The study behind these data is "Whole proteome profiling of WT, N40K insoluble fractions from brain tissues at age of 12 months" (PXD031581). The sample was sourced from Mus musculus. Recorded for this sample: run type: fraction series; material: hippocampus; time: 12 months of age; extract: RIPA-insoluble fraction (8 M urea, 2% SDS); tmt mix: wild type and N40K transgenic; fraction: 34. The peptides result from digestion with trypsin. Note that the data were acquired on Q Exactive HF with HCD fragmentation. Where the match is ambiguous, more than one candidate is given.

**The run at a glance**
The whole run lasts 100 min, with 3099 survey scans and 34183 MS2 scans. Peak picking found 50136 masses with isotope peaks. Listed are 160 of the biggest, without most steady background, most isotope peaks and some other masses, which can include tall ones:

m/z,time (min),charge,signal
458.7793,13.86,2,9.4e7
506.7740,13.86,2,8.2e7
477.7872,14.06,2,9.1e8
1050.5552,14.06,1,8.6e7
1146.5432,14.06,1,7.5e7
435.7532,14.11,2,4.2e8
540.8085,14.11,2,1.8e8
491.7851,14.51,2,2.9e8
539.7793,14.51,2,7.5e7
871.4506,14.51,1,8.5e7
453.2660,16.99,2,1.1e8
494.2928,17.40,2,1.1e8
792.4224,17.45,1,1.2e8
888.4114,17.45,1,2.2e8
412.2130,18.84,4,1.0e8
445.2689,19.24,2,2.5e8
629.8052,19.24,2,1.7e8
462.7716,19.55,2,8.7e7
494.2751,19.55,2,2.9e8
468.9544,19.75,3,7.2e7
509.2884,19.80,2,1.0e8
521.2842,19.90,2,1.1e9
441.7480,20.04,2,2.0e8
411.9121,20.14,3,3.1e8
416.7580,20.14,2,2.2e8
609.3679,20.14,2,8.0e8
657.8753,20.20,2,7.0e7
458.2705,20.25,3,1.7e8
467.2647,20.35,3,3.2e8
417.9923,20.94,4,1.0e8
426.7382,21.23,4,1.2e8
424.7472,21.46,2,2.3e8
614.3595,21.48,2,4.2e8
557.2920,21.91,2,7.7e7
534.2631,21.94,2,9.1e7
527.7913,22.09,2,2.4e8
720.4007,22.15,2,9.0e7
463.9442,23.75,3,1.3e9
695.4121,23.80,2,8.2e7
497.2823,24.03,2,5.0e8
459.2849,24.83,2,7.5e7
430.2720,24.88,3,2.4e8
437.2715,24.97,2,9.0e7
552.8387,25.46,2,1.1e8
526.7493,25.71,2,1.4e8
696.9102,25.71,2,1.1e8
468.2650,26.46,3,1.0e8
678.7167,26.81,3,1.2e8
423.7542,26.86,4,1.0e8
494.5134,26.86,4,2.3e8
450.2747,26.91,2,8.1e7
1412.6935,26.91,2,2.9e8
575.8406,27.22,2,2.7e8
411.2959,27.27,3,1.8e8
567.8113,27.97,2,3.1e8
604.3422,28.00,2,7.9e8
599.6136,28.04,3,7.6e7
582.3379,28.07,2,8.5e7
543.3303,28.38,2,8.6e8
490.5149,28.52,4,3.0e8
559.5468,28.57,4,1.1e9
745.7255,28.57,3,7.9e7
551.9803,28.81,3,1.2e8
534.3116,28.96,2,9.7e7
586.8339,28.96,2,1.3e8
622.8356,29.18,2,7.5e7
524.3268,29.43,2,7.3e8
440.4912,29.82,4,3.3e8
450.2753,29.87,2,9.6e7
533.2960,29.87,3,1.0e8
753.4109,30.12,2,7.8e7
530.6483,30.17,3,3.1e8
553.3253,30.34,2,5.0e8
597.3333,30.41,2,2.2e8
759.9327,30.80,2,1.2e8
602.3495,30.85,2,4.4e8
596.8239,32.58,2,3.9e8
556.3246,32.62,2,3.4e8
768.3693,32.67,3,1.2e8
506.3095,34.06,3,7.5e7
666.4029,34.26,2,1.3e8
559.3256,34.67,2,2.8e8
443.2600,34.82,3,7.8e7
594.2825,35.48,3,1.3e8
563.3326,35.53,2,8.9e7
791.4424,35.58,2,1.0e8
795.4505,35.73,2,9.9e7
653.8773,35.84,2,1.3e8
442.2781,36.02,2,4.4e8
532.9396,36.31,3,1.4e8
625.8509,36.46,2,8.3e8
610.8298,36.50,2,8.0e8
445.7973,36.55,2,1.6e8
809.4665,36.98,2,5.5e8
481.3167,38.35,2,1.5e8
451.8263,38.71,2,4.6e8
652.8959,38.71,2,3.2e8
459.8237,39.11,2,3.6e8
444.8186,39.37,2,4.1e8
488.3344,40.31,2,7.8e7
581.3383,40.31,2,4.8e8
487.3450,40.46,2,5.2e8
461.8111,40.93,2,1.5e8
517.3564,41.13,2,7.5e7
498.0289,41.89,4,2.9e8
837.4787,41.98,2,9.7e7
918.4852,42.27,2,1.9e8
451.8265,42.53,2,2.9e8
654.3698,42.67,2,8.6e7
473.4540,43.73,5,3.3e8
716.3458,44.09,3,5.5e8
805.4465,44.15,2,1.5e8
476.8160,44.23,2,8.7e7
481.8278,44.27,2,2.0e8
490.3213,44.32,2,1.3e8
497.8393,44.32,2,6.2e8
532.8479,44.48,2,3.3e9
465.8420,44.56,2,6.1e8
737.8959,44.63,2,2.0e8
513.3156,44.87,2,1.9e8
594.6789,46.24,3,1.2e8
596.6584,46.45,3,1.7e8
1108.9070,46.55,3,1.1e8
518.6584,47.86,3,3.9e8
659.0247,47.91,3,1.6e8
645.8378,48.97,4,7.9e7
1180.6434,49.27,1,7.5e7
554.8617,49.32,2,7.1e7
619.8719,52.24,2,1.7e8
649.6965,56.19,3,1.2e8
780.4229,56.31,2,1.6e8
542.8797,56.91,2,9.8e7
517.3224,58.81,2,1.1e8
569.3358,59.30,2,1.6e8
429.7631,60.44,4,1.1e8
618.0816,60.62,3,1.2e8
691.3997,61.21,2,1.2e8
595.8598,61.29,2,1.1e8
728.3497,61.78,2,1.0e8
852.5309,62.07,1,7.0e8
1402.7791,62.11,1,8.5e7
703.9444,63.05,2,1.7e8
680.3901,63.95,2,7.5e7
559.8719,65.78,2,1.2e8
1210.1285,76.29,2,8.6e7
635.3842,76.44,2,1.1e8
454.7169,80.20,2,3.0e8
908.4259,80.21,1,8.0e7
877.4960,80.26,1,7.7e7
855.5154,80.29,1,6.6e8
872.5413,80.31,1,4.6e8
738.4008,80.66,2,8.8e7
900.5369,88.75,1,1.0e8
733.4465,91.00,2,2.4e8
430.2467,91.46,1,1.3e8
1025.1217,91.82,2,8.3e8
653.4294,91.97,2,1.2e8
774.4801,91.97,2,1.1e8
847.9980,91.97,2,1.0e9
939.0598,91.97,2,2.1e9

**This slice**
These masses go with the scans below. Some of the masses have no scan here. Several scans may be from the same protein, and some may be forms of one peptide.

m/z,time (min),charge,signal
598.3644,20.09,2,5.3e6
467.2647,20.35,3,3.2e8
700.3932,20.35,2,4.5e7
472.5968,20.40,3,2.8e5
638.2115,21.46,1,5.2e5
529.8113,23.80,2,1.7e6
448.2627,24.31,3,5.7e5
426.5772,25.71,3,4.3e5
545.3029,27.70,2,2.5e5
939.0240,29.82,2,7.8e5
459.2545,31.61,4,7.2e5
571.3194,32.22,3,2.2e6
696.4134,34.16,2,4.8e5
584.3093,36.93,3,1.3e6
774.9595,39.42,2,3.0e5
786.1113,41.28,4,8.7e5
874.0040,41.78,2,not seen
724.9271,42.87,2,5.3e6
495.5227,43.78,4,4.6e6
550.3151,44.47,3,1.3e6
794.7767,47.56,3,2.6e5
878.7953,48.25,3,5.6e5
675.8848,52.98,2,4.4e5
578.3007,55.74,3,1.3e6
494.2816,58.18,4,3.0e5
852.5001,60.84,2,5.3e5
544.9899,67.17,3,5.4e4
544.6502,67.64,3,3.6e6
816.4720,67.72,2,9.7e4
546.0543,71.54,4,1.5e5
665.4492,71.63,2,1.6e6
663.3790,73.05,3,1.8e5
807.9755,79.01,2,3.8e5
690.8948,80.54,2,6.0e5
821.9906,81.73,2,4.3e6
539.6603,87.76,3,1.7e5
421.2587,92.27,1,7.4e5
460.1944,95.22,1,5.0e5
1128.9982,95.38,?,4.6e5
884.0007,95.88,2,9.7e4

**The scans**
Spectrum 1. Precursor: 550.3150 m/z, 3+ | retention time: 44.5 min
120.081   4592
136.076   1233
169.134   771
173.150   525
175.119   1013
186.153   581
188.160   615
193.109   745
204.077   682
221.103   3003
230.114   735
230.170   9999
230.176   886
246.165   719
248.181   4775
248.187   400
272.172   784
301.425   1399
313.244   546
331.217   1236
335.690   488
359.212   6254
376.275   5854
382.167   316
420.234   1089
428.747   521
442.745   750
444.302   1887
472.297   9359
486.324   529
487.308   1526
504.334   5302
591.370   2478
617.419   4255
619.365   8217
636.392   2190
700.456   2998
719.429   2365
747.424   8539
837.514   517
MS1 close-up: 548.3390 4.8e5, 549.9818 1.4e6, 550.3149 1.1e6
Explained peaks: 376.275: y1 +K[TMT6plex] | 504.334: y2 +Q | 617.419: y3 +L | 359.212: b1 +[TMT6plex]-E | 472.297: b2 +L | 619.365: b3 +F | 747.424: b4 +Q | 442.745: b5(2+) +H | 486.324: y2-H2O | 487.308: y2-NH3 | 700.456: y4-CH4SO | 837.514: y5-CH4SO | 331.217: a1 | 444.302: a2 | 591.370: a3 | 719.429: a4 | 120.081: immonium F | 230.170: intact tag
Plausible peptides:
1. [TMT6plex]-ELFQHM[Oxidation]LQK[TMT6plex] isolated at M+1	very high, 99%
Protein: Alpha-tubulin N-acetyltransferase 1 (Atat1, Q8K341)

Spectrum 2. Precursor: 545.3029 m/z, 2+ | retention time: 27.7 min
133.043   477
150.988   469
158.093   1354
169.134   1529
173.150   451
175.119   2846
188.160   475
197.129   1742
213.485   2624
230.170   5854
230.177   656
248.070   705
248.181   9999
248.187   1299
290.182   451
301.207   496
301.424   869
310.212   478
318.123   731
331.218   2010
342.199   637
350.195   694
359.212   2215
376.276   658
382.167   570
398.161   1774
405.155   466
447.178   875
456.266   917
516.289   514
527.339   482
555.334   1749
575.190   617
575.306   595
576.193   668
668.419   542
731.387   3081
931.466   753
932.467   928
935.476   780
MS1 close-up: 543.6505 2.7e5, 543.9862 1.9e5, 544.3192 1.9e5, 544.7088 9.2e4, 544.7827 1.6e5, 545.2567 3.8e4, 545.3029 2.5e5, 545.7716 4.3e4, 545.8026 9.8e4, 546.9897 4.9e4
Explained peaks: 175.119: y1 +R | 731.387: y6 | 359.212: b1 +[TMT6plex]-E | 456.266: b2 +P | 555.334: b3 +V | 668.419: b4 +L | 158.093: y1-NH3 | 318.123: y2-NH3 | 405.155: y3-NH3 | 331.218: a1 | 527.339: a3 | 310.212: PVL internal | 133.043: immonium C(cam) | 230.170: intact tag
Plausible peptides:
1. [TMT6plex]-EPVLSC[Carbamidomethyl]R	very high, 98%
Protein: Ciliary neurotrophic factor receptor subunit alpha (Cntfr, O88507)

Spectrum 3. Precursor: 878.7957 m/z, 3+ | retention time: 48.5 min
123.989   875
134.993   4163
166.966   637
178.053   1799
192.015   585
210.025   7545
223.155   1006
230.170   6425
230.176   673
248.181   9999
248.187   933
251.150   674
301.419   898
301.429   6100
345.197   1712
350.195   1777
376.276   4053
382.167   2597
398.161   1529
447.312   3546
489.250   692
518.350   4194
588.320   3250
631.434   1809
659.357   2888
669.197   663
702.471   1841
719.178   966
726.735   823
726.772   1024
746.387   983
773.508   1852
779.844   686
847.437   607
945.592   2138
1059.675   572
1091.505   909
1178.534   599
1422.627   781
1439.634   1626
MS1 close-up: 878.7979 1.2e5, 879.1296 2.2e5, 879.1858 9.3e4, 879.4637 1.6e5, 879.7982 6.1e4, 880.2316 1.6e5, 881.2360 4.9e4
Explained peaks: 376.276: y1 +K[TMT6plex] | 447.312: y2 +A | 518.350: y3 +A | 631.434: y4 +L | 702.471: y5 +A | 773.508: y6 +A | 945.592: y8 +TA | 345.197: b1 +[TMT6plex]-D | 489.250: b3 +SG | 588.320: b4 +V | 659.357: b5 +A | 746.387: b6 +S | 847.437: b7 +T | 1091.505: b9 +ED | 1178.534: b10 +S | 1439.634: b13 +SSS | 779.844: b14-H2O(2+) | 230.170: intact tag
Plausible peptides:
1. [TMT6plex]-DSGVASTEDSSSSHITAAALAAK[TMT6plex]	very high, 99%
Protein: Gephyrin (Gphn, Q8BUV3)

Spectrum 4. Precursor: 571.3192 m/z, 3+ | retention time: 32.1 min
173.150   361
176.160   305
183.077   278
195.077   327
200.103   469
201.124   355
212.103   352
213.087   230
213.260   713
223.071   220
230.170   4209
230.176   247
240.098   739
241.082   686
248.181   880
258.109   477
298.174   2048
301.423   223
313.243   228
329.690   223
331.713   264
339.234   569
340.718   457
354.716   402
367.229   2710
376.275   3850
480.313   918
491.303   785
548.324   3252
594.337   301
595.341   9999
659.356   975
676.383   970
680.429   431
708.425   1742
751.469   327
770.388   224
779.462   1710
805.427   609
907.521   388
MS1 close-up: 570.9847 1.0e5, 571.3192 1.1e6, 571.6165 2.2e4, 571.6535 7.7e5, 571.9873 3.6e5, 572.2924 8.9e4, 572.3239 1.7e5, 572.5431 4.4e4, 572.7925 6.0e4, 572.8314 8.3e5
Explained peaks: 376.275: y1 +K[TMT6plex] | 491.303: y2 +D | 548.324: y3 +G | 676.383: y4 +Q | 805.427: y5 +E | 367.229: b1 +[TMT6plex]-H | 480.313: b2 +L | 595.341: b3 +D | 298.174: b3(2+) | 708.425: b4 +I | 354.716: b4(2+) | 779.462: b5 +A | 907.521: b6 +Q | 659.356: y4-NH3 | 329.690: y4-H2O(2+) | 339.234: a1 | 680.429: a4 | 751.469: a5 | 200.103: AQ internal | 240.098: QE-H2O internal | 258.109: QE internal | 230.170: intact tag
Plausible peptides:
1. [TMT6plex]-HLDIAQEQGDK[TMT6plex]	very high, 99%
Protein: G-protein-signaling modulator 1 (Gpsm1, Q6IR34)

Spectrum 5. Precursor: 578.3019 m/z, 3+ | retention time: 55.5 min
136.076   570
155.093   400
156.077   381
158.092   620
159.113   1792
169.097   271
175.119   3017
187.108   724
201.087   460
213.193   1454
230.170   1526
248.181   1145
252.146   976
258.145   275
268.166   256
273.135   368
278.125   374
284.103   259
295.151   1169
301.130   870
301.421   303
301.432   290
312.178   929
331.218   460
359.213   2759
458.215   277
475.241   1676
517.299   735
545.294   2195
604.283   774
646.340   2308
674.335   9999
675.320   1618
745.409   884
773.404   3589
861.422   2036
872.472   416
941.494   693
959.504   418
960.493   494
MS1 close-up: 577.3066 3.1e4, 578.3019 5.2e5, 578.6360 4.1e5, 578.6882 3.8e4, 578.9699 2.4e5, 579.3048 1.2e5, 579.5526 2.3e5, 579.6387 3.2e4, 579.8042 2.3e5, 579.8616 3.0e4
Explained peaks: 175.119: y1 +R | 312.178: y2 +H | 475.241: y3 +Y | 604.283: y4 +E | 675.320: y5 +A | 861.422: y7 +SV | 960.493: y8 +V | 359.213: b1 +[TMT6plex]-E | 545.294: b2 +W | 674.335: b3 +E | 773.404: b4 +V | 872.472: b5 +V | 959.504: b6 +S | 158.092: y1-NH3 | 295.151: y2-NH3 | 458.215: y3-NH3 | 941.494: b6-H2O | 331.218: a1 | 517.299: a2 | 646.340: a3 | 745.409: a4 | 159.113: VS-CO internal | 169.097: VS-H2O internal | 187.108: VS internal | 201.087: AE internal | 258.145: SVA internal | 273.135: YH-CO internal | 301.130: YH internal | 136.076: immonium Y | 230.170: intact tag
Plausible peptides:
1. [TMT6plex]-EWEVVSVAEYHR	very high, 99%
Protein: Oxidation resistance protein 1 (Oxr1, Q4KMM3)

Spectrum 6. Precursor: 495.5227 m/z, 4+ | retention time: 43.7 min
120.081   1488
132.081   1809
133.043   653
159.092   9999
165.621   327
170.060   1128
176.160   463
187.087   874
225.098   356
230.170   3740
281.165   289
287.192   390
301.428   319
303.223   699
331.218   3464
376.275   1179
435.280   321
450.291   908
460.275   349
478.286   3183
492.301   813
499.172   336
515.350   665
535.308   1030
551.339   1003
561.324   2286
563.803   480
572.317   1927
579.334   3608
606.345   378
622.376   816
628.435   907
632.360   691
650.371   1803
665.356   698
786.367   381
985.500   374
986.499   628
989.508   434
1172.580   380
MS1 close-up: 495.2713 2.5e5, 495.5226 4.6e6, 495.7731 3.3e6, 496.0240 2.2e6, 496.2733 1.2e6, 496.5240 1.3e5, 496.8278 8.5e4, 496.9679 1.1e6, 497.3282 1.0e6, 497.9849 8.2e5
Explained peaks: 376.275: y1 +K[TMT6plex] | 435.280: y5(2+) | 492.301: y6(2+) +N | 572.317: y7(2+) +C[Carbamidomethyl] | 665.356: y8(2+) +W | 331.218: b1 +[TMT6plex]-T | 478.286: b2 +F | 579.334: b3 +T | 650.371: b4 +A | 515.350: y2-NH3 | 628.435: y3-NH3 | 563.803: y7-NH3(2+) | 460.275: b2-H2O | 561.324: b3-H2O | 632.360: b4-H2O | 303.223: a1 | 450.291: a2 | 551.339: a3 | 622.376: a4 | 225.098: SH internal | 499.172: C[Carbamidomethyl]NSH internal | 120.081: immonium F | 133.043: immonium C(cam) | 159.092: immonium W | 230.170: intact tag
Plausible peptides:
1. [TMT6plex]-TFTAWC[Carbamidomethyl]NSHLRK[TMT6plex]	very high, 99%
Protein: Alpha-actinin-3 (Actn3, O88990) (or a close relative)

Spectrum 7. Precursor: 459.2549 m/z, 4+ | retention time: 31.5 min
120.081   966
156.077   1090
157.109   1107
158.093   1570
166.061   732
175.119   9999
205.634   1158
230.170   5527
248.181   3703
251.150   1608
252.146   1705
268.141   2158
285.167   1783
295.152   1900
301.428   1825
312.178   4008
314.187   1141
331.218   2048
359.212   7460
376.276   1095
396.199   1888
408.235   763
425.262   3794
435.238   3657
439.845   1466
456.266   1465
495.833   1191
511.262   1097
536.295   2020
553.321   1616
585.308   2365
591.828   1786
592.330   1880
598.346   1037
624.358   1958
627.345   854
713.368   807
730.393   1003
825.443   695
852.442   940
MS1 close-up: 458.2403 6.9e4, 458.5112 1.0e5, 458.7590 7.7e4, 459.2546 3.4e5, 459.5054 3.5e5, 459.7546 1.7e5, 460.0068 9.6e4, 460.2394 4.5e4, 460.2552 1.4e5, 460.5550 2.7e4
Explained peaks: 175.119: y1 +R | 312.178: y2 +H | 425.262: y3 +L | 553.321: y4 +Q | 624.358: y5 +A | 359.212: b1 +[TMT6plex]-E | 456.266: b2 +P | 585.308: b3 +E | 713.368: b4 +Q | 435.238: b5(2+) +R | 157.109: y1-H2O | 158.093: y1-NH3 | 295.152: y2-NH3 | 408.235: y3-NH3 | 536.295: y4-NH3 | 852.442: b5-NH3 | 331.218: a1 | 251.150: LH internal | 285.167: QR internal | 511.262: PEQR internal | 120.081: immonium F | 230.170: intact tag
Plausible peptides:
1. [TMT6plex]-EPEQRPPFAQLHR	very high, 99%
Protein: Epithelial discoidin domain-containing receptor 1 (Ddr1, Q03146)

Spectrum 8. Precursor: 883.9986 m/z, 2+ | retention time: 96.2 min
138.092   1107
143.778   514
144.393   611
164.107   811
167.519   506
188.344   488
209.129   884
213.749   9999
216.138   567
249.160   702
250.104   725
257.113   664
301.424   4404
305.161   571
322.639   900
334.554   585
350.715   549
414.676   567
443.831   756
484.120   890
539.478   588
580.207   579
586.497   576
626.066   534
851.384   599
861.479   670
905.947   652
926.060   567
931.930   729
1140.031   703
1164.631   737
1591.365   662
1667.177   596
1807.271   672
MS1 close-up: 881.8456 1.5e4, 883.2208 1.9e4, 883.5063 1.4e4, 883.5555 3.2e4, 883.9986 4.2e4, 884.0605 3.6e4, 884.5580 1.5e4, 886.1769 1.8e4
Explained peaks: nothing assigned
Plausible peptides: unknown

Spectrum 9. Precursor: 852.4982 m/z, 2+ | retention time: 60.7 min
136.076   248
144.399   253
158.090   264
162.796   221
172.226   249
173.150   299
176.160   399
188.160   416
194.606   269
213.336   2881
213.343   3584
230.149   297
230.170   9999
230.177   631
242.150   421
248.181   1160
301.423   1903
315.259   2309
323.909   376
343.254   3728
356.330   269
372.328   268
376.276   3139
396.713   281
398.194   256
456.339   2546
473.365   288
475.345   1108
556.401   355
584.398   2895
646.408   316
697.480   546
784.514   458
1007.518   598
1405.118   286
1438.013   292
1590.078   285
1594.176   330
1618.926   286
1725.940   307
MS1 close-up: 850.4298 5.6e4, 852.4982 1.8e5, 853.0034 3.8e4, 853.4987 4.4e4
Explained peaks: 376.276: y1 +K[TMT6plex] | 475.345: y2 +V | 646.408: y4 +GN | 1007.518: y7 +SC[Carbamidomethyl]N | 343.254: b1 +[TMT6plex]-L | 456.339: b2 +L | 584.398: b3 +Q | 697.480: b4 +L | 784.514: b5 +S | 315.259: a1 | 556.401: a3 | 230.170: intact tag
Plausible peptides:
1. [TMT6plex]-LLQLSC[Carbamidomethyl]NGNVK[TMT6plex]	very high, 99%
Protein: E3 ubiquitin-protein ligase HECTD1 (Hectd1, Q69ZR2)

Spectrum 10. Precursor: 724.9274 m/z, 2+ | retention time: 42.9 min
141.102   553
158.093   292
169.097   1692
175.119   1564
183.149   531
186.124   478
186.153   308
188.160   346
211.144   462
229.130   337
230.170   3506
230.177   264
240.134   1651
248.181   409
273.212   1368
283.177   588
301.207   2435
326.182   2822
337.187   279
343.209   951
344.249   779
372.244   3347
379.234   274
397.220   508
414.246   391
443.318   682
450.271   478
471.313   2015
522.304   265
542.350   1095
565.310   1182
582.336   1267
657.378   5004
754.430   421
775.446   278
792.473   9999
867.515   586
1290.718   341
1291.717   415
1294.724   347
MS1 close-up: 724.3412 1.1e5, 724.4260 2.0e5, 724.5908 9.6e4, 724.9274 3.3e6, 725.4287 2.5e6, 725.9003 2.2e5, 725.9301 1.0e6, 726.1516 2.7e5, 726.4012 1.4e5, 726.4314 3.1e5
Explained peaks: 175.119: y1 +R | 343.209: y3 +PA | 414.246: y4 +A | 582.336: y6 +PA | 792.473: y8 +PI | 301.207: b1 +[TMT6plex]-A | 372.244: b2 +A | 471.313: b3 +V | 542.350: b4 +A | 657.378: b5 +D | 754.430: b6 +P | 867.515: b7 +I | 158.093: y1-NH3 | 229.130: y2-NH3 | 326.182: y3-NH3 | 397.220: y4-NH3 | 565.310: y6-NH3 | 775.446: y8-NH3 | 273.212: a1 | 344.249: a2 | 443.318: a3 | 141.102: PA-CO internal | 169.097: PA internal | 183.149: PI-CO internal | 211.144: PI internal | 240.134: PAA internal | 337.187: PAAP internal | 379.234: PIPA internal | 450.271: PIPAA internal | 230.170: intact tag
Plausible peptides:
1. [TMT6plex]-AAVADPIPAAPAR	very high, 99%
Protein: Alpha-tubulin N-acetyltransferase 1 (Atat1, Q8K341)

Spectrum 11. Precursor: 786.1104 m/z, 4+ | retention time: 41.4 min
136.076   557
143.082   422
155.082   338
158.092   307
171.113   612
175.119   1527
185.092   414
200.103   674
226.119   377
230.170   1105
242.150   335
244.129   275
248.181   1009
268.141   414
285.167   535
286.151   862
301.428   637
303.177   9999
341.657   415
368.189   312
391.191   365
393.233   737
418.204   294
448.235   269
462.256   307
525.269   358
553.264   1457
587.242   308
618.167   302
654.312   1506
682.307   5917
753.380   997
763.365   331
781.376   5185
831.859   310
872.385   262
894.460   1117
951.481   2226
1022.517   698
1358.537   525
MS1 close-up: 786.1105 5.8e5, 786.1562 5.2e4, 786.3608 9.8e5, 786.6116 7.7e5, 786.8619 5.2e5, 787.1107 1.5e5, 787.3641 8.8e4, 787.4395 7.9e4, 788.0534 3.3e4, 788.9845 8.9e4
Explained peaks: 175.119: y1 +R | 303.177: y2 +Q | 418.204: y3 +D | 393.233: b1 +[TMT6plex]-Y | 553.264: b2 +C[Carbamidomethyl] | 682.307: b3 +E | 781.376: b4 +V | 894.460: b5 +L | 951.481: b6 +G | 1022.517: b7 +A | 158.092: y1-NH3 | 285.167: y2-H2O | 286.151: y2-NH3 | 872.385: y7-NH3 | 763.365: b4-H2O | 525.269: a2 | 654.312: a3 | 753.380: a4 | 143.082: AA internal | 171.113: LG internal | 200.103: GAA internal | 226.119: AAT-H2O internal | 242.150: LGA internal | 244.129: AAT internal | 136.076: immonium Y | 230.170: intact tag
Plausible peptides:
1. [TMT6plex]-YC[Carbamidomethyl]EVLGAAATTDYNNNHEGREEDQR	high, 90%
Protein: Large proline-rich protein BAG6 (Bag6, Q9Z1R2)

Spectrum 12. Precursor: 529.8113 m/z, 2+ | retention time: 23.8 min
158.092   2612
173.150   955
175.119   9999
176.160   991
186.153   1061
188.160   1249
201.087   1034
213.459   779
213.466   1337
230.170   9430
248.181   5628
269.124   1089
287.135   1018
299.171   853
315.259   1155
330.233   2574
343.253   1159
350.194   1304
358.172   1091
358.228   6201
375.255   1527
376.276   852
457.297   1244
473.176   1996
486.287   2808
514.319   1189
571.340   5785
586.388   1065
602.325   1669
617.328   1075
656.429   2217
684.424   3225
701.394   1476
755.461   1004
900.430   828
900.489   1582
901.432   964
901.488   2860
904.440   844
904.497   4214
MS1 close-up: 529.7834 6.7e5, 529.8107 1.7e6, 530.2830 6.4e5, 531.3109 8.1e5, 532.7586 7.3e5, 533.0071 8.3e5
Explained peaks: 175.119: y1 +R | 602.325: y6 | 701.394: y7 +V | 358.228: b1 +[TMT6plex]-Q | 457.297: b2 +V | 514.319: b3 +G | 571.340: b4 +G | 684.424: b5 +L | 755.461: b6 +A | 158.092: y1-NH3 | 287.135: y2-NH3 | 358.172: y3-NH3 | 330.233: a1 | 656.429: a5 | 201.087: AE internal | 299.171: GGLA internal | 230.170: intact tag
Plausible peptides:
1. [TMT6plex]-QVGGLAER	very high, 99%
Protein: Phospholipid phosphatase-related protein type 3 (Plppr3, Q7TPB0)

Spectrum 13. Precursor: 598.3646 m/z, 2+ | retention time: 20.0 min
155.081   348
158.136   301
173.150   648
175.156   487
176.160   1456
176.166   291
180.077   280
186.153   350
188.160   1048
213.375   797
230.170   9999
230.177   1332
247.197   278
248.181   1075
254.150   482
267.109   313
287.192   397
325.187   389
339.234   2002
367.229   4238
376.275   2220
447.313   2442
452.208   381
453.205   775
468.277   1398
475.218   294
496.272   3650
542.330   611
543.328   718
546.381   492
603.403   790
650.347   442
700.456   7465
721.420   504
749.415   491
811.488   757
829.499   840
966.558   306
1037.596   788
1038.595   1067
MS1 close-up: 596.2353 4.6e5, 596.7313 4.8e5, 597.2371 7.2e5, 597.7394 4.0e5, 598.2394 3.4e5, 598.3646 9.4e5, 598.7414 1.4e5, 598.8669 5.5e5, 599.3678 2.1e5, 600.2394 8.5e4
Explained peaks: 376.275: y1 +K[TMT6plex] | 447.313: y2 +A | 546.381: y3 +V | 603.403: y4 +G | 700.456: y5 +P | 829.499: y6 +E | 367.229: b1 +[TMT6plex]-H | 496.272: b2 +E | 650.347: b4 +PG | 749.415: b5 +V | 811.488: y6-H2O | 339.234: a1 | 468.277: a2 | 721.420: a5 | 155.081: PG internal | 254.150: PGV internal | 325.187: PGVA internal | 230.170: intact tag
Plausible peptides:
1. [TMT6plex]-HEPGVAK[TMT6plex]	very high, 99%
Protein: Claudin-11 (Cldn11, Q60771)

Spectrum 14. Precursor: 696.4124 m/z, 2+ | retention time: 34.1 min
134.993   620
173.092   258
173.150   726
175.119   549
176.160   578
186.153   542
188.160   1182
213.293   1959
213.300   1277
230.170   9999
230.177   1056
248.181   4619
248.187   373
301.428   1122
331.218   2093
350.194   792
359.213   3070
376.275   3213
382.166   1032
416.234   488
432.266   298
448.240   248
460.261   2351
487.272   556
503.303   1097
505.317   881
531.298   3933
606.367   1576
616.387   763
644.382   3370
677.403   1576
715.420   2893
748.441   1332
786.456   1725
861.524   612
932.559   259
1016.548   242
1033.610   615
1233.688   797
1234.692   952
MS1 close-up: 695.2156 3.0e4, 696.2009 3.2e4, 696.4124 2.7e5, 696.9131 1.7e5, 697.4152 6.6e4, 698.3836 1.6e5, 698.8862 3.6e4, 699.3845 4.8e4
Explained peaks: 376.275: y1 +K[TMT6plex] | 505.317: y2 +E | 606.367: y3 +T | 677.403: y4 +A | 748.441: y5 +A | 861.524: y6 +L | 932.559: y7 +A | 1033.610: y8 +T | 359.213: b1 +[TMT6plex]-E | 460.261: b2 +T | 531.298: b3 +A | 644.382: b4 +L | 715.420: b5 +A | 786.456: b6 +A | 1016.548: b8 +TE | 331.218: a1 | 432.266: a2 | 503.303: a3 | 616.387: a4 | 173.092: TA internal | 230.170: intact tag
Plausible peptides:
1. [TMT6plex]-ETALAATEK[TMT6plex]	very high, 99%
Protein: PRELI domain-containing protein 1, mitochondrial (Prelid1, Q8R107)

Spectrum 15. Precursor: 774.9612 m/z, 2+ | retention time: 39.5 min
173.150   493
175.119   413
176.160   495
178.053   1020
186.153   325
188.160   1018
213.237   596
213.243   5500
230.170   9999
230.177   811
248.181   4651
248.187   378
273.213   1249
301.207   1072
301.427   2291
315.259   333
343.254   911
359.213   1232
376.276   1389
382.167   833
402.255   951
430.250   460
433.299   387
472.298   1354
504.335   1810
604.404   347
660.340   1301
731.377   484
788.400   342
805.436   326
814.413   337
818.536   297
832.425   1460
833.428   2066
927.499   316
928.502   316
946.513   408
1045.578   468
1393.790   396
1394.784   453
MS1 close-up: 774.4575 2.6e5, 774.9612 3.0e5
Explained peaks: 376.276: y1 +K[TMT6plex] | 504.335: y2 +Q | 301.207: b1 +[TMT6plex]-A | 430.250: b2 +E | 660.340: b4 +TE | 731.377: b5 +A | 832.425: b6 +T | 814.413: b6-H2O | 927.499: b7-H2O | 273.213: a1 | 402.255: a2 | 230.170: intact tag | 833.428: b6+i | 928.502: b7-H2O+i
Plausible peptides:
1. [TMT6plex]-AETEATLVQK[TMT6plex] isolated at M+1	very high, 99%
Protein: Coiled-coil domain-containing protein 40 (Ccdc40, Q8BI79)

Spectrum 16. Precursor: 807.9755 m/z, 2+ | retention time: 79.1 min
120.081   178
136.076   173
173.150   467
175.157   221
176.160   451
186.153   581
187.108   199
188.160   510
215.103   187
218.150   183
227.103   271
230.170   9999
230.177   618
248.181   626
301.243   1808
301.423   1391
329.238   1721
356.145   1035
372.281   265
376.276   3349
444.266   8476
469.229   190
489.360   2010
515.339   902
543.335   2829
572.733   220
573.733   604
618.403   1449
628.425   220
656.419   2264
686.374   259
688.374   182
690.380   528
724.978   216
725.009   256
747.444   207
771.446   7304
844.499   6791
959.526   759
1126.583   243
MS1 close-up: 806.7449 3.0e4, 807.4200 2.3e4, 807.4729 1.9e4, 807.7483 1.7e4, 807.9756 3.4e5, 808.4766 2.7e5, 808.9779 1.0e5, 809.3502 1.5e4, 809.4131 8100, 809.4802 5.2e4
Explained peaks: 376.276: y1 +K[TMT6plex] | 489.360: y2 +L | 618.403: y3 +E | 747.444: y4 +E | 844.499: y5 +P | 959.526: y6 +D | 329.238: b1 +[TMT6plex]-V | 444.266: b2 +D | 543.335: b3 +V | 656.419: b4 +L | 771.446: b5 +D | 1126.583: b8 +PEE | 301.243: a1 | 515.339: a3 | 628.425: a4 | 187.108: DV-CO internal | 215.103: DV internal | 227.103: PE internal | 356.145: PEE internal | 469.229: PEEL internal | 230.170: intact tag
Plausible peptides:
1. [TMT6plex]-VDVLDPEELK[TMT6plex]	very high, 99%
Protein: Protein PBDC1 (Pbdc1, Q9D0B6)

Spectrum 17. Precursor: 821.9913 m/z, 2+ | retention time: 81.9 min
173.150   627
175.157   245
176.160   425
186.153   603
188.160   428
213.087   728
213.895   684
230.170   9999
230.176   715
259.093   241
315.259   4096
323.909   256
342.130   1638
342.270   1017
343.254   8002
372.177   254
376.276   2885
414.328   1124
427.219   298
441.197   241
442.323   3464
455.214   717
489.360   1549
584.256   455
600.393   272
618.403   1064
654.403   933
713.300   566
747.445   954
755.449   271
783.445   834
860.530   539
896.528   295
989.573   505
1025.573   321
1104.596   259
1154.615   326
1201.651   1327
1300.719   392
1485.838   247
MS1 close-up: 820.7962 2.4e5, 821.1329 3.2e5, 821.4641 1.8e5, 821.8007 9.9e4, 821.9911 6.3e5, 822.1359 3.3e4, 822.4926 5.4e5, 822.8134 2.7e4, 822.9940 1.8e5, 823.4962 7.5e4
Explained peaks: 376.276: y1 +K[TMT6plex] | 489.360: y2 +I | 618.403: y3 +E | 747.445: y4 +E | 860.530: y5 +I | 989.573: y6 +E | 1104.596: y7 +D | 1201.651: y8 +P | 1300.719: y9 +V | 343.254: b1 +[TMT6plex]-I | 442.323: b2 +V | 654.403: b4 +PD | 783.445: b5 +E | 896.528: b6 +I | 1025.573: b7 +E | 1154.615: b8 +E | 600.393: y3-H2O | 315.259: a1 | 414.328: a2 | 755.449: a5 | 213.087: PD internal | 259.093: EE internal | 342.130: PDE internal | 372.177: EIE internal | 441.197: VPDE internal | 455.214: PDEI internal | 584.256: PDEIE internal | 713.300: PDEIEE internal | 230.170: intact tag
Plausible peptides:
1. [TMT6plex]-IVPDEIEEIK[TMT6plex]	very high, 99%
Protein: Gephyrin (Gphn, Q8BUV3)

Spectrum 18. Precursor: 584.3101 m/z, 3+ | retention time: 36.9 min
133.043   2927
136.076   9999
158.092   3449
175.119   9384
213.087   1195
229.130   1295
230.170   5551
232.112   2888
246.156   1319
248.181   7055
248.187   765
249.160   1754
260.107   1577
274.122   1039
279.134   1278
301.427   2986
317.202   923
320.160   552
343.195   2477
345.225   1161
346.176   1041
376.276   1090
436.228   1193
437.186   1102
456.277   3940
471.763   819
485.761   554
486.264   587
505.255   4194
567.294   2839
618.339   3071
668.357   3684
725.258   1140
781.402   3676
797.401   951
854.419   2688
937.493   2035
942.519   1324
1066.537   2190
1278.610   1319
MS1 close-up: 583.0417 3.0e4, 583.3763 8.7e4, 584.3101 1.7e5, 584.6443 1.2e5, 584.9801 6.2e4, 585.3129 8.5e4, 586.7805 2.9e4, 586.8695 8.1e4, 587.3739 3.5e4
Explained peaks: 175.119: y1 +R | 246.156: y2 +A | 345.225: y3 +V | 505.255: y4 +C[Carbamidomethyl] | 618.339: y5 +I | 781.402: y6 +Y | 937.493: y8 +GV | 1066.537: y9 +E | 1278.610: y11 +PD | 317.202: b1 +[TMT6plex]-S | 343.195: b4(2+) +RPD | 436.228: b6(2+) +EG | 485.761: b7(2+) +V | 567.294: b8(2+) +Y | 158.092: y1-NH3 | 229.130: y2-NH3 | 456.277: b2-NH3 | 668.357: b4-NH3 | 797.401: b5-NH3 | 854.419: b6-NH3 | 213.087: PD internal | 232.112: C[Carbamidomethyl]V-CO internal | 260.107: C[Carbamidomethyl]V internal | 274.122: IC[Carbamidomethyl] internal | 320.160: GVY internal | 437.186: YIC[Carbamidomethyl] internal | 133.043: immonium C(cam) | 136.076: immonium Y | 230.170: intact tag | 486.264: b7(2+)+i
Plausible peptides:
1. [TMT6plex]-SRPDEGVYIC[Carbamidomethyl]VAR	very high, 99%
Protein: Roundabout homolog 1 (Robo1, O89026)

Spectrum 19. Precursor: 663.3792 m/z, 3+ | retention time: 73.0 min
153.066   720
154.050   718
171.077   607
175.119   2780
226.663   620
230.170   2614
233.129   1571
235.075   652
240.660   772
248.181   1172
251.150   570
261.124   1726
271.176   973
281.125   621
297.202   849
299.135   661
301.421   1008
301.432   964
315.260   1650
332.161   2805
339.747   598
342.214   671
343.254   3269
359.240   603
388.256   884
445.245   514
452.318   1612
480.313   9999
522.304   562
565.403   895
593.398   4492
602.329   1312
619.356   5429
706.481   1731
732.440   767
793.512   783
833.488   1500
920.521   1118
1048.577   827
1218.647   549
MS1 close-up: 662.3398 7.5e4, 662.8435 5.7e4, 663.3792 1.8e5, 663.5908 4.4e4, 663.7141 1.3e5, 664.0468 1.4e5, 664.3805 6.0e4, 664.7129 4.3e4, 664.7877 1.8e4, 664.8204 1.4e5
Explained peaks: 175.119: y1 +R | 359.240: y3 +AL | 522.304: y4 +Y | 619.356: y5 +P | 732.440: y6 +I | 833.488: y7 +T | 920.521: y8 +S | 1048.577: y9 +Q | 343.254: b1 +[TMT6plex]-I | 480.313: b2 +H | 240.660: b2(2+) | 593.398: b3 +L | 297.202: b3(2+) | 706.481: b4 +I | 793.512: b5 +S | 271.176: y2-NH3 | 342.214: y3-NH3 | 602.329: y5-NH3 | 1218.647: y11-CH4SO | 388.256: b5-H2O(2+) | 315.260: a1 | 452.318: a2 | 565.403: a3 | 233.129: PY-CO internal | 235.075: SM[Oxidation] internal | 251.150: HL internal | 261.124: PY internal | 332.161: PYA internal | 445.245: IPYA internal | 230.170: intact tag
Plausible peptides:
1. [TMT6plex]-IHLISM[Oxidation]QSTIPYALR	very high, 99%
Protein: Fibrinogen gamma chain (Fgg, Q8VCM7)

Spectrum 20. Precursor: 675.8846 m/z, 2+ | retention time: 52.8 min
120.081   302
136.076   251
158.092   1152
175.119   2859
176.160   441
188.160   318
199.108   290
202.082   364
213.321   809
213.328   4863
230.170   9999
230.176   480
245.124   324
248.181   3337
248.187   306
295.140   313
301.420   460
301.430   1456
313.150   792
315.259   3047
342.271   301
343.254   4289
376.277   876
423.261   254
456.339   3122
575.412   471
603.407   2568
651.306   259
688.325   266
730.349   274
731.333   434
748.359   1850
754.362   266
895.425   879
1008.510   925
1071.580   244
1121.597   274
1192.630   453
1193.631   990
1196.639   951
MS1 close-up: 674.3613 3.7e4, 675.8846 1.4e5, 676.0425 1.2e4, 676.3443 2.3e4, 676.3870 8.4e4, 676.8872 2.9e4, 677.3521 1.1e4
Explained peaks: 175.119: y1 +R | 651.306: y6 | 748.359: y7 +P | 895.425: y8 +F | 1008.510: y9 +L | 343.254: b1 +[TMT6plex]-L | 456.339: b2 +L | 603.407: b3 +F | 158.092: y1-NH3 | 245.124: y2-NH3 | 730.349: y7-H2O | 731.333: y7-NH3 | 315.259: a1 | 575.412: a3 | 199.108: PT internal | 202.082: NS internal | 295.140: PTN-H2O internal | 313.150: PTN internal | 120.081: immonium F | 230.170: intact tag
Plausible peptides:
1. [TMT6plex]-LLFPTNSSSR	very high, 99%
Protein: Neural cell adhesion molecule L1 (L1cam, P11627)

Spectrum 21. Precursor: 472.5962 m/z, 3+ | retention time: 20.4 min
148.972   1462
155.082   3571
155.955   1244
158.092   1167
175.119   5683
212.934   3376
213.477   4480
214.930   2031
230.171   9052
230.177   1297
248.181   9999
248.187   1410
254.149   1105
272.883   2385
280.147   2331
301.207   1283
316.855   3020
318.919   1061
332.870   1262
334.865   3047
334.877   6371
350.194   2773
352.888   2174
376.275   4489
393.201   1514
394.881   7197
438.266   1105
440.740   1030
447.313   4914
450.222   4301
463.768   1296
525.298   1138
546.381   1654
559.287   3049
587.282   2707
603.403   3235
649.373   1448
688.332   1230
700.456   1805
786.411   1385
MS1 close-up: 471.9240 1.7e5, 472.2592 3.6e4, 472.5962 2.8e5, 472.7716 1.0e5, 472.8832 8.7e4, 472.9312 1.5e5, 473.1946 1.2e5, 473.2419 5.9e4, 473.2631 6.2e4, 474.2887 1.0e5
Against scan 13, this peptide measures about 220.05 Da heavier. Shared peaks include that scan's y1, y2, y3, y4 and y5. Moved by the same mass: that scan's b1 to 587.282 (b3 here).
Explained peaks: 376.275: y1 +K[TMT6plex] | 447.313: y2 +A | 546.381: y3 +V | 603.403: y4 +G | 700.456: y5 +P | 393.201: b1 +[TMT6plex]-M[Dioxidation] | 450.222: b2 +G | 587.282: b3 +H | 559.287: a3 | 254.149: PGV internal | 230.171: intact tag
Plausible peptides:
1. [TMT6plex]-M[Dioxidation]GHEPGVAK[TMT6plex]	high, 90%
Protein: Claudin-11 (Cldn11, Q60771)

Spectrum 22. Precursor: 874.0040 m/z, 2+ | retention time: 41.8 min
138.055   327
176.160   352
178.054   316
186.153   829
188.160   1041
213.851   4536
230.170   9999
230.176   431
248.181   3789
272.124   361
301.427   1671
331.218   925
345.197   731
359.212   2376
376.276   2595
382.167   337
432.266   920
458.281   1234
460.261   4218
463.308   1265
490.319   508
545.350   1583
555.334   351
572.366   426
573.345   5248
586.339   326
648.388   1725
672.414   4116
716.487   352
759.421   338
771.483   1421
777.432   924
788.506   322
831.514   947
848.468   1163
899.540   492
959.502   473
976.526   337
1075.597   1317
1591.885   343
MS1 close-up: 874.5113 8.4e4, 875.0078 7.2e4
Explained peaks: 376.276: y1 +K[TMT6plex] | 463.308: y2 +S | 648.388: y4 +GQ | 777.432: y5 +E | 848.468: y6 +A | 976.526: y7 +Q | 1075.597: y8 +V | 359.212: b1 +[TMT6plex]-E | 460.261: b2 +T | 573.345: b3 +I | 672.414: b4 +V | 771.483: b5 +V | 899.540: b6 +Q | 759.421: y5-H2O | 959.502: y7-NH3 | 555.334: b3-H2O | 331.218: a1 | 432.266: a2 | 545.350: a3 | 230.170: intact tag
Plausible peptides:
1. [TMT6plex]-ETIVVQAEGQSK[TMT6plex]	very high, 99%
Protein: Coiled-coil domain-containing protein 40 (Ccdc40, Q8BI79)

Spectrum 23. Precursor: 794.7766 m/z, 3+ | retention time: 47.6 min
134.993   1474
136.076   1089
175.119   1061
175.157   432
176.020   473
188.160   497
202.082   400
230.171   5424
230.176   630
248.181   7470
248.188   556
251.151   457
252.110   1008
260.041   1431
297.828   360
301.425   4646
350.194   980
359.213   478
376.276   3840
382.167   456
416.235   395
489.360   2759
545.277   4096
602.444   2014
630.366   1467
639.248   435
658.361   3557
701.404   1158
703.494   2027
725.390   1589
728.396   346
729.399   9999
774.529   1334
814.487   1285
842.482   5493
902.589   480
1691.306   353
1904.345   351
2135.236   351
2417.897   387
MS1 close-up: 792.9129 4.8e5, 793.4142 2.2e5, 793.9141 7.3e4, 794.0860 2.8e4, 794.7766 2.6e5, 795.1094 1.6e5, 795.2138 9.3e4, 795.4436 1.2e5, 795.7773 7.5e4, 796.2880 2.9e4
Explained peaks: 376.276: y1 +K[TMT6plex] | 489.360: y2 +L | 602.444: y3 +I | 703.494: y4 +T | 774.529: y5 +A | 902.589: y6 +Q | 359.213: b1 +[TMT6plex]-E | 416.235: b2 +G | 545.277: b3 +E | 658.361: b4 +I | 729.399: b5 +A | 842.482: b6 +I | 630.366: a4 | 701.404: a5 | 814.487: a6 | 202.082: NS internal | 251.151: IH internal | 252.110: HN internal | 230.171: intact tag
Plausible peptides:
1. [TMT6plex]-EGEIAIHNSDGQQATILK[TMT6plex]	very high, 99%
Protein: E3 ubiquitin-protein ligase HECTD1 (Hectd1, Q69ZR2)

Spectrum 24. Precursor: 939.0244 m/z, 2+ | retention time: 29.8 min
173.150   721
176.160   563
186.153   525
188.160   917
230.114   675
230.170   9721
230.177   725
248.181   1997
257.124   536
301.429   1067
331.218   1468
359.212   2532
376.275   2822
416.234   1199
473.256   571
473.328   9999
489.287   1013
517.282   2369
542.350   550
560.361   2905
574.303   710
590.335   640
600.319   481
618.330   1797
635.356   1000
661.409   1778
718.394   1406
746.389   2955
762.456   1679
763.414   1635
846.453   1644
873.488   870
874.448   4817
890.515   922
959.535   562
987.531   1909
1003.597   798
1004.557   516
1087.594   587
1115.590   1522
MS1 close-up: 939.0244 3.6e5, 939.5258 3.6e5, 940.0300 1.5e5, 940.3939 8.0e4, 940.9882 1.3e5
Explained peaks: 376.275: y1 +K[TMT6plex] | 473.328: y2 +P | 560.361: y3 +S | 661.409: y4 +T | 762.456: y5 +T | 890.515: y6 +Q | 1003.597: y7 +L | 359.212: b1 +[TMT6plex]-E | 416.234: b2 +G | 517.282: b3 +T | 618.330: b4 +T | 746.389: b5 +Q | 874.448: b6 +Q | 987.531: b7 +L | 1115.590: b8 +Q | 542.350: y3-H2O | 873.488: y6-NH3 | 600.319: b4-H2O | 331.218: a1 | 489.287: a3 | 590.335: a4 | 718.394: a5 | 846.453: a6 | 959.535: a7 | 1087.594: a8 | 230.114: TQ internal | 257.124: QQ internal | 230.170: intact tag
Plausible peptides:
1. [TMT6plex]-EGTTQQLQTTSPK[TMT6plex]	very high, 99%
Protein: RNA-binding protein 26 (Rbm26, Q6NZN0)

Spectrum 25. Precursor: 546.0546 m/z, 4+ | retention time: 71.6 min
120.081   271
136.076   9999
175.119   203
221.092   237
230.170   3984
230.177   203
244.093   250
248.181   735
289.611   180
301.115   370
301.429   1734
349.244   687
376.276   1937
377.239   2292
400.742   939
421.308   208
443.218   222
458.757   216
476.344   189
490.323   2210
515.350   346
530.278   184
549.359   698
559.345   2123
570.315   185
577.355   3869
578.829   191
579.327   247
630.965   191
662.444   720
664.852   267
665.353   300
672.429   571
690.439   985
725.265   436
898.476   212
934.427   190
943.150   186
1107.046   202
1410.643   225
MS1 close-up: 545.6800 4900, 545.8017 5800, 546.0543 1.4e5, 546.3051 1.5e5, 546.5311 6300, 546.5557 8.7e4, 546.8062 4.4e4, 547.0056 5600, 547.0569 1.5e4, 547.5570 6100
Explained peaks: 376.276: y1 +K[TMT6plex] | 400.742: y4(2+) +MHR | 578.829: y7(2+) +QLD | 664.852: y9(2+) +GD | 377.239: b1 +[TMT6plex]-F | 490.323: b2 +L | 577.355: b3 +S | 690.439: b4 +L | 515.350: y2-NH3 | 898.476: y5-NH3 | 570.315: y7-NH3(2+) | 559.345: b3-H2O | 672.429: b4-H2O | 349.244: a1 | 549.359: a3 | 662.444: a4 | 221.092: YG internal | 244.093: DQ internal | 301.115: GDQ internal | 120.081: immonium F | 136.076: immonium Y | 230.170: intact tag | 579.327: y7(2+)+i | 665.353: y9(2+)+i
Plausible peptides:
1. [TMT6plex]-FLSLYGDQLDMHRK[TMT6plex]	very high, 99%
Protein: Isochorismatase domain-containing protein 1 (Isoc1, Q91V64)

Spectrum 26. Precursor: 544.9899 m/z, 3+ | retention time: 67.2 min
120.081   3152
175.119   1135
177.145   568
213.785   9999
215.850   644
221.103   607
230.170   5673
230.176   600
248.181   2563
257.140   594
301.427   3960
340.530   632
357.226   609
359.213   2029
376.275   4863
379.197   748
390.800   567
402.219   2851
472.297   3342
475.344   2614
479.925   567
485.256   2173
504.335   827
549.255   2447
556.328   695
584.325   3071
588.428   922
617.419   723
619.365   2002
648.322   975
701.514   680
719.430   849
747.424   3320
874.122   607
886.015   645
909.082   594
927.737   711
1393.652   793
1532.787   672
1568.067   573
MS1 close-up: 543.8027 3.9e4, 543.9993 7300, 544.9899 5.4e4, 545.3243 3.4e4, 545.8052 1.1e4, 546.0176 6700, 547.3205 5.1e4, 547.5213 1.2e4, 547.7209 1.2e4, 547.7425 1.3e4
Explained peaks: 376.275: y1 +K[TMT6plex] | 475.344: y2 +V | 588.428: y3 +L | 701.514: y4 +L | 402.219: b2 +[TMT6plex]-GD | 549.255: b3 +M[Oxidation] | 648.322: b4 +V | 485.256: b3-CH4SO | 584.325: b4-CH4SO | 120.081: immonium F | 230.170: intact tag
Plausible peptides:
1. [TMT6plex]-GDM[Oxidation]VHFLLVK[TMT6plex]	very high, 99%
Protein: Vacuolar protein sorting-associated protein 8 homolog (Vps8, Q0P5W1)

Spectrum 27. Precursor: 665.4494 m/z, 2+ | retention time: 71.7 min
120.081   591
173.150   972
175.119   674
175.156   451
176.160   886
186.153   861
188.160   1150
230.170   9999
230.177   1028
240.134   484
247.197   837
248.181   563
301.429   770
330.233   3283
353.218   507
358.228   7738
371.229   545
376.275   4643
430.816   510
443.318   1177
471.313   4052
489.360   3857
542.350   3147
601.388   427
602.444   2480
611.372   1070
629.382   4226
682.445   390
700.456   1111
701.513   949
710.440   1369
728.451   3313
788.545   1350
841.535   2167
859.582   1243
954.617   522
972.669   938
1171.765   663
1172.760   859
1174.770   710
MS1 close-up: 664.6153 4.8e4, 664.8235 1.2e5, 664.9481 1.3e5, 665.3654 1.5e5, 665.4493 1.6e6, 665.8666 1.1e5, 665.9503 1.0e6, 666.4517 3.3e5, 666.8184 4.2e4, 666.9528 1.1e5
Explained peaks: 376.275: y1 +K[TMT6plex] | 489.360: y2 +L | 602.444: y3 +I | 701.513: y4 +V | 788.545: y5 +S | 859.582: y6 +A | 972.669: y7 +L | 358.228: b1 +[TMT6plex]-Q | 471.313: b2 +L | 542.350: b3 +A | 629.382: b4 +S | 728.451: b5 +V | 841.535: b6 +I | 954.617: b7 +L | 611.372: b4-H2O | 710.440: b5-H2O | 330.233: a1 | 443.318: a2 | 601.388: a4 | 700.456: a5 | 371.229: LASV internal | 230.170: intact tag
Plausible peptides:
1. [TMT6plex]-QLASVILK[TMT6plex]	very high, 99%
Protein: Importin-9 (Ipo9, Q91YE6)

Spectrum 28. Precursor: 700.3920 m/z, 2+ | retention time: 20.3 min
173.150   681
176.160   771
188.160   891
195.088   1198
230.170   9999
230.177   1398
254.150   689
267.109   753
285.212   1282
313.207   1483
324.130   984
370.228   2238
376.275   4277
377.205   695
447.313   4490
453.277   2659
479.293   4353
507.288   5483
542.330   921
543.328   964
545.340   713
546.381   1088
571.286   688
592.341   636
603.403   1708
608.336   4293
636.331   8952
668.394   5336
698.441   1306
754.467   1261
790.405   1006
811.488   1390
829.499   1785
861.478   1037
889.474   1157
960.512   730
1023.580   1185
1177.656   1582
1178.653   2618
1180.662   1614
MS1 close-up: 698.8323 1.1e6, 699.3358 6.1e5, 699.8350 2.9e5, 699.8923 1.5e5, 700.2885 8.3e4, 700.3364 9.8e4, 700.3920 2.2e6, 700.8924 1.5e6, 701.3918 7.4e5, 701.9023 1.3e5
Compared with scan 21, this peptide measures about 16.00 Da lighter. Shared peaks include that scan's y1, y2, y3 and y4. Moved by the same mass: that scan's b1 to 377.205, b3 to 571.286.
Explained peaks: 376.275: y1 +K[TMT6plex] | 447.313: y2 +A | 546.381: y3 +V | 603.403: y4 +G | 829.499: y6 +EP | 1023.580: y8 +GH | 377.205: b1 +[TMT6plex]-M[Oxidation] | 571.286: b3 +GH | 811.488: y6-H2O | 370.228: b2-CH4SO | 507.288: b3-CH4SO | 636.331: b4-CH4SO | 790.405: b6-CH4SO | 889.474: b7-CH4SO | 960.512: b8-CH4SO | 668.394: precursor-CH4SO(2+) | 254.150: PGV internal | 324.130: GHE internal | 230.170: intact tag
Plausible peptides:
1. [TMT6plex]-M[Oxidation]GHEPGVAK[TMT6plex]	very high, 99%
Protein: Claudin-11 (Cldn11, Q60771)

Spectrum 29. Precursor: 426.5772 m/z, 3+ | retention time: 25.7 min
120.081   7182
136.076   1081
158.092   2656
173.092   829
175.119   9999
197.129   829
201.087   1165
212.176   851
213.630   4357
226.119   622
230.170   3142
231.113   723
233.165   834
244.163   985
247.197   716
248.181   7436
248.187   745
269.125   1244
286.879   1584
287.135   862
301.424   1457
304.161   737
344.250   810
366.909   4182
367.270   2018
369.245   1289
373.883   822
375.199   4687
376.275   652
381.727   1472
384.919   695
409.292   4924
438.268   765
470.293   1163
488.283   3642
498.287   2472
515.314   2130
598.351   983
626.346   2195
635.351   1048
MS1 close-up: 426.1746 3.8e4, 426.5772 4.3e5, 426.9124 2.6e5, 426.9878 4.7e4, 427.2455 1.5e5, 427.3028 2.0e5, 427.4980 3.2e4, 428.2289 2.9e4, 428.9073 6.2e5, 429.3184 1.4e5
Explained peaks: 175.119: y1 +R | 304.161: y2 +E | 375.199: y3 +A | 488.283: y4 +L | 635.351: y5 +F | 515.314: b2 +[TMT6plex]-RE | 158.092: y1-NH3 | 287.135: y2-NH3 | 498.287: b2-NH3 | 626.346: b3-NH3 | 173.092: AE-CO internal | 201.087: AE internal | 120.081: immonium F | 230.170: intact tag
Plausible peptides:
1. [TMT6plex]-REQFLAER	very high, 99%
Protein: Coiled-coil domain-containing protein 138 (Ccdc138, Q0VF22)

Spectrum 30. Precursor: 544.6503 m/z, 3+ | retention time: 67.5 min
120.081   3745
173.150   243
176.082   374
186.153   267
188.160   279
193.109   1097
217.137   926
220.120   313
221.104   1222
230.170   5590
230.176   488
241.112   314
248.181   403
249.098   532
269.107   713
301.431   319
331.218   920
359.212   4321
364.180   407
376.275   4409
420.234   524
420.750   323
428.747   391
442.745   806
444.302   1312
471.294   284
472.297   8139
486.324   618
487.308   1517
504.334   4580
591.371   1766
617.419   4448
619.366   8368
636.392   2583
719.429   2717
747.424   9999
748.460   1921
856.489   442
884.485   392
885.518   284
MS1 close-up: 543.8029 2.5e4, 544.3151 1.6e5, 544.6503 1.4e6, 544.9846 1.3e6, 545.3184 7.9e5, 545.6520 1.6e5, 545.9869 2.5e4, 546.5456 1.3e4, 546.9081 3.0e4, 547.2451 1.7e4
Explained peaks: 376.275: y1 +K[TMT6plex] | 504.334: y2 +Q | 617.419: y3 +L | 748.460: y4 +M | 885.518: y5 +H | 359.212: b1 +[TMT6plex]-E | 472.297: b2 +L | 619.366: b3 +F | 747.424: b4 +Q | 884.485: b5 +H | 442.745: b5(2+) | 486.324: y2-H2O | 487.308: y2-NH3 | 331.218: a1 | 444.302: a2 | 591.371: a3 | 719.429: a4 | 856.489: a5 | 241.112: HM-CO internal | 269.107: HM internal | 120.081: immonium F | 230.170: intact tag
Plausible peptides:
1. [TMT6plex]-ELFQHMLQK[TMT6plex]	very high, 99%
Protein: Alpha-tubulin N-acetyltransferase 1 (Atat1, Q8K341)

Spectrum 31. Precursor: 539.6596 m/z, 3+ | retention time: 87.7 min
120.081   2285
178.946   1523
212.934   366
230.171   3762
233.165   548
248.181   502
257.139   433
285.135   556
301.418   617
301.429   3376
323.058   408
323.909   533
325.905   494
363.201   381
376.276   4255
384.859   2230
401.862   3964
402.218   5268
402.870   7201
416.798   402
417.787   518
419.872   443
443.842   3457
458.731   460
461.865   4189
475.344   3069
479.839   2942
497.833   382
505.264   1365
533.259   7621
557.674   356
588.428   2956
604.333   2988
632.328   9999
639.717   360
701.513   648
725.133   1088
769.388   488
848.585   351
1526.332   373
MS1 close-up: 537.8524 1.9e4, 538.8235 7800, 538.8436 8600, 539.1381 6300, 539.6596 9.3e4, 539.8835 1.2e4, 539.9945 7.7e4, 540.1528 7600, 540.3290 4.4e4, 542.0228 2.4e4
Compared with scan 26, the neutral mass is about 15.99 Da lighter. Recurring here: that scan's b2, y1, y2, y3 and y4. Moved by the same mass: that scan's b3 to 533.259, b4 to 632.328.
Explained peaks: 376.276: y1 +K[TMT6plex] | 475.344: y2 +V | 588.428: y3 +L | 701.513: y4 +L | 848.585: y5 +F | 402.218: b2 +[TMT6plex]-GD | 533.259: b3 +M | 632.328: b4 +V | 769.388: b5 +H | 458.731: b6(2+) +F | 505.264: a3 | 604.333: a4 | 257.139: HF-CO internal | 285.135: HF internal | 120.081: immonium F | 230.171: intact tag
Plausible peptides:
1. [TMT6plex]-GDMVHFLLVK[TMT6plex]	very high, 99%
Protein: Vacuolar protein sorting-associated protein 8 homolog (Vps8, Q0P5W1)

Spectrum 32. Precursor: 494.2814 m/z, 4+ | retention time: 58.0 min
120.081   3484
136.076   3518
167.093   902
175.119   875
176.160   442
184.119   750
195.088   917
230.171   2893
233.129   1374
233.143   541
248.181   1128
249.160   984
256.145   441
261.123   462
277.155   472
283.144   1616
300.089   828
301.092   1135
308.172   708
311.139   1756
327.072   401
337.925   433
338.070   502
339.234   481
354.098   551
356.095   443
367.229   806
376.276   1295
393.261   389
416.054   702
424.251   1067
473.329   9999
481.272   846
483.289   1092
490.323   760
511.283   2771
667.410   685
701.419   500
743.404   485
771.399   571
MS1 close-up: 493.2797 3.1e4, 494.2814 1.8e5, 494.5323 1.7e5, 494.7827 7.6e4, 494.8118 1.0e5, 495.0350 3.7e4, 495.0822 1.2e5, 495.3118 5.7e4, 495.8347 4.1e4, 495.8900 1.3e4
Explained peaks: 376.276: y1 +K[TMT6plex] | 473.329: y2 +P | 667.410: y4 +GH | 367.229: b1 +[TMT6plex]-H | 184.119: b1(2+) | 424.251: b2 +G | 511.283: b3 +S | 256.145: b3(2+) | 771.399: b5 +PY | 339.234: a1 | 483.289: a3 | 743.404: a5 | 167.093: GH-CO internal | 195.088: GH internal | 233.129: PY-CO internal | 249.160: YL-CO internal | 261.123: PY internal | 277.155: YL internal | 283.144: YF-CO internal | 308.172: LGH internal | 311.139: YF internal | 120.081: immonium F | 136.076: immonium Y | 230.171: intact tag
Plausible peptides:
1. [TMT6plex]-HGSPYFYLLGHPK[TMT6plex]	very high, 99%
Protein: Membrane-associated guanylate kinase, WW and PDZ domain-containing protein 2 (Magi2, Q9WVQ1)

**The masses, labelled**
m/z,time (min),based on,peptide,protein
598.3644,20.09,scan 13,[TMT6plex]-HEPGVAK[TMT6plex],Cldn11
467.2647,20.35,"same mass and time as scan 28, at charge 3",[TMT6plex]-M[Oxidation]GHEPGVAK[TMT6plex],Cldn11
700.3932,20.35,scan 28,[TMT6plex]-M[Oxidation]GHEPGVAK[TMT6plex],Cldn11
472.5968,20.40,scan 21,[TMT6plex]-M[Dioxidation]GHEPGVAK[TMT6plex],Cldn11
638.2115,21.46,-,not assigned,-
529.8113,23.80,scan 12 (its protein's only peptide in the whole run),[TMT6plex]-QVGGLAER,Plppr3 (rests on one peptide)
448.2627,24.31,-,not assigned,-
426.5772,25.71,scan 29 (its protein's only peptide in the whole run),[TMT6plex]-REQFLAER,Ccdc138 (rests on one peptide)
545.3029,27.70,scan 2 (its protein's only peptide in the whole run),[TMT6plex]-EPVLSC[Carbamidomethyl]R,Cntfr (rests on one peptide)
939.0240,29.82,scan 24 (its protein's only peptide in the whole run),[TMT6plex]-EGTTQQLQTTSPK[TMT6plex],Rbm26 (rests on one peptide)
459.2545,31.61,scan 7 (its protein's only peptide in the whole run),[TMT6plex]-EPEQRPPFAQLHR,Ddr1 (rests on one peptide)
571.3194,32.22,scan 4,[TMT6plex]-HLDIAQEQGDK[TMT6plex],Gpsm1
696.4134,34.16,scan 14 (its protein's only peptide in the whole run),[TMT6plex]-ETALAATEK[TMT6plex],Prelid1 (rests on one peptide)
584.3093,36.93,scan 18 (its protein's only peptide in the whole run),[TMT6plex]-SRPDEGVYIC[Carbamidomethyl]VAR,Robo1 (rests on one peptide)
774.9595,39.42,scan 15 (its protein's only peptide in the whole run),[TMT6plex]-AETEATLVQK[TMT6plex] isolated at M+1,Ccdc40 (rests on one peptide)
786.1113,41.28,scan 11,[TMT6plex]-YC[Carbamidomethyl]EVLGAAATTDYNNNHEGREEDQR,Bag6
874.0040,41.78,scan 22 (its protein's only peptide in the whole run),[TMT6plex]-ETIVVQAEGQSK[TMT6plex],Ccdc40 (rests on one peptide)
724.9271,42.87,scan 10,[TMT6plex]-AAVADPIPAAPAR,Atat1
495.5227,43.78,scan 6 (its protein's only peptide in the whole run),[TMT6plex]-TFTAWC[Carbamidomethyl]NSHLRK[TMT6plex],Actn3 (or a close relative) (rests on one peptide)
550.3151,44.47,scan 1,[TMT6plex]-ELFQHM[Oxidation]LQK[TMT6plex] isolated at M+1,Atat1
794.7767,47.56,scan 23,[TMT6plex]-EGEIAIHNSDGQQATILK[TMT6plex],Hectd1
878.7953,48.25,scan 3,[TMT6plex]-DSGVASTEDSSSSHITAAALAAK[TMT6plex],Gphn
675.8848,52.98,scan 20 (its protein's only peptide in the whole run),[TMT6plex]-LLFPTNSSSR,L1cam (rests on one peptide)
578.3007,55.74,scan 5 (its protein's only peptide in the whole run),[TMT6plex]-EWEVVSVAEYHR,Oxr1 (rests on one peptide)
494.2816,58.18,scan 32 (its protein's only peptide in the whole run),[TMT6plex]-HGSPYFYLLGHPK[TMT6plex],Magi2 (rests on one peptide)
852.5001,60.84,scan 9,[TMT6plex]-LLQLSC[Carbamidomethyl]NGNVK[TMT6plex],Hectd1
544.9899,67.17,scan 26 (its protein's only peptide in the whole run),[TMT6plex]-GDM[Oxidation]VHFLLVK[TMT6plex],Vps8 (rests on one peptide)
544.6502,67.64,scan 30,[TMT6plex]-ELFQHMLQK[TMT6plex],Atat1
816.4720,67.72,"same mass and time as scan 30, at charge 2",[TMT6plex]-ELFQHMLQK[TMT6plex],Atat1
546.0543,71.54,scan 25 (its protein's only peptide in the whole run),[TMT6plex]-FLSLYGDQLDMHRK[TMT6plex],Isoc1 (rests on one peptide)
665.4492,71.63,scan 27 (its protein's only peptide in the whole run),[TMT6plex]-QLASVILK[TMT6plex],Ipo9 (rests on one peptide)
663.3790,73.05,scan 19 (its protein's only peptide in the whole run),[TMT6plex]-IHLISM[Oxidation]QSTIPYALR,Fgg (rests on one peptide)
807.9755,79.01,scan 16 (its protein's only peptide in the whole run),[TMT6plex]-VDVLDPEELK[TMT6plex],Pbdc1 (rests on one peptide)
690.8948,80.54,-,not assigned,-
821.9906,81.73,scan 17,[TMT6plex]-IVPDEIEEIK[TMT6plex],Gphn
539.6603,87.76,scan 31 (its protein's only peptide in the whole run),[TMT6plex]-GDMVHFLLVK[TMT6plex],Vps8 (rests on one peptide)
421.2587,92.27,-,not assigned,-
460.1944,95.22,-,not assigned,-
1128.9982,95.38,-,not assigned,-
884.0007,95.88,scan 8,not assigned,-

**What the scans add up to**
- Scans 1, 10 and 30: 2 peptides of Alpha-tubulin N-acetyltransferase 1 (Atat1, Q8K341). These scans cover residues 138-146 and 209-221 of its 421 residues.
- Scans 3 and 17: 2 peptides of Gephyrin (Gphn, Q8BUV3). These scans cover residues 58-67 and 221-243 of its 769 residues.
- Scans 9 and 23: 2 peptides of E3 ubiquitin-protein ligase HECTD1 (Hectd1, Q69ZR2). These scans cover residues 766-783 and 1855-1865 of its 2618 residues.
- Scans 13, 21 and 28: 2 peptides of Claudin-11 (Cldn11, Q60771). These scans cover residues 108-116 of its 207 residues.
- Scans 15 and 22: 2 peptides of Coiled-coil domain-containing protein 40 (Ccdc40, Q8BI79). These scans cover residues 608-617 and 1019-1030 of its 1192 residues.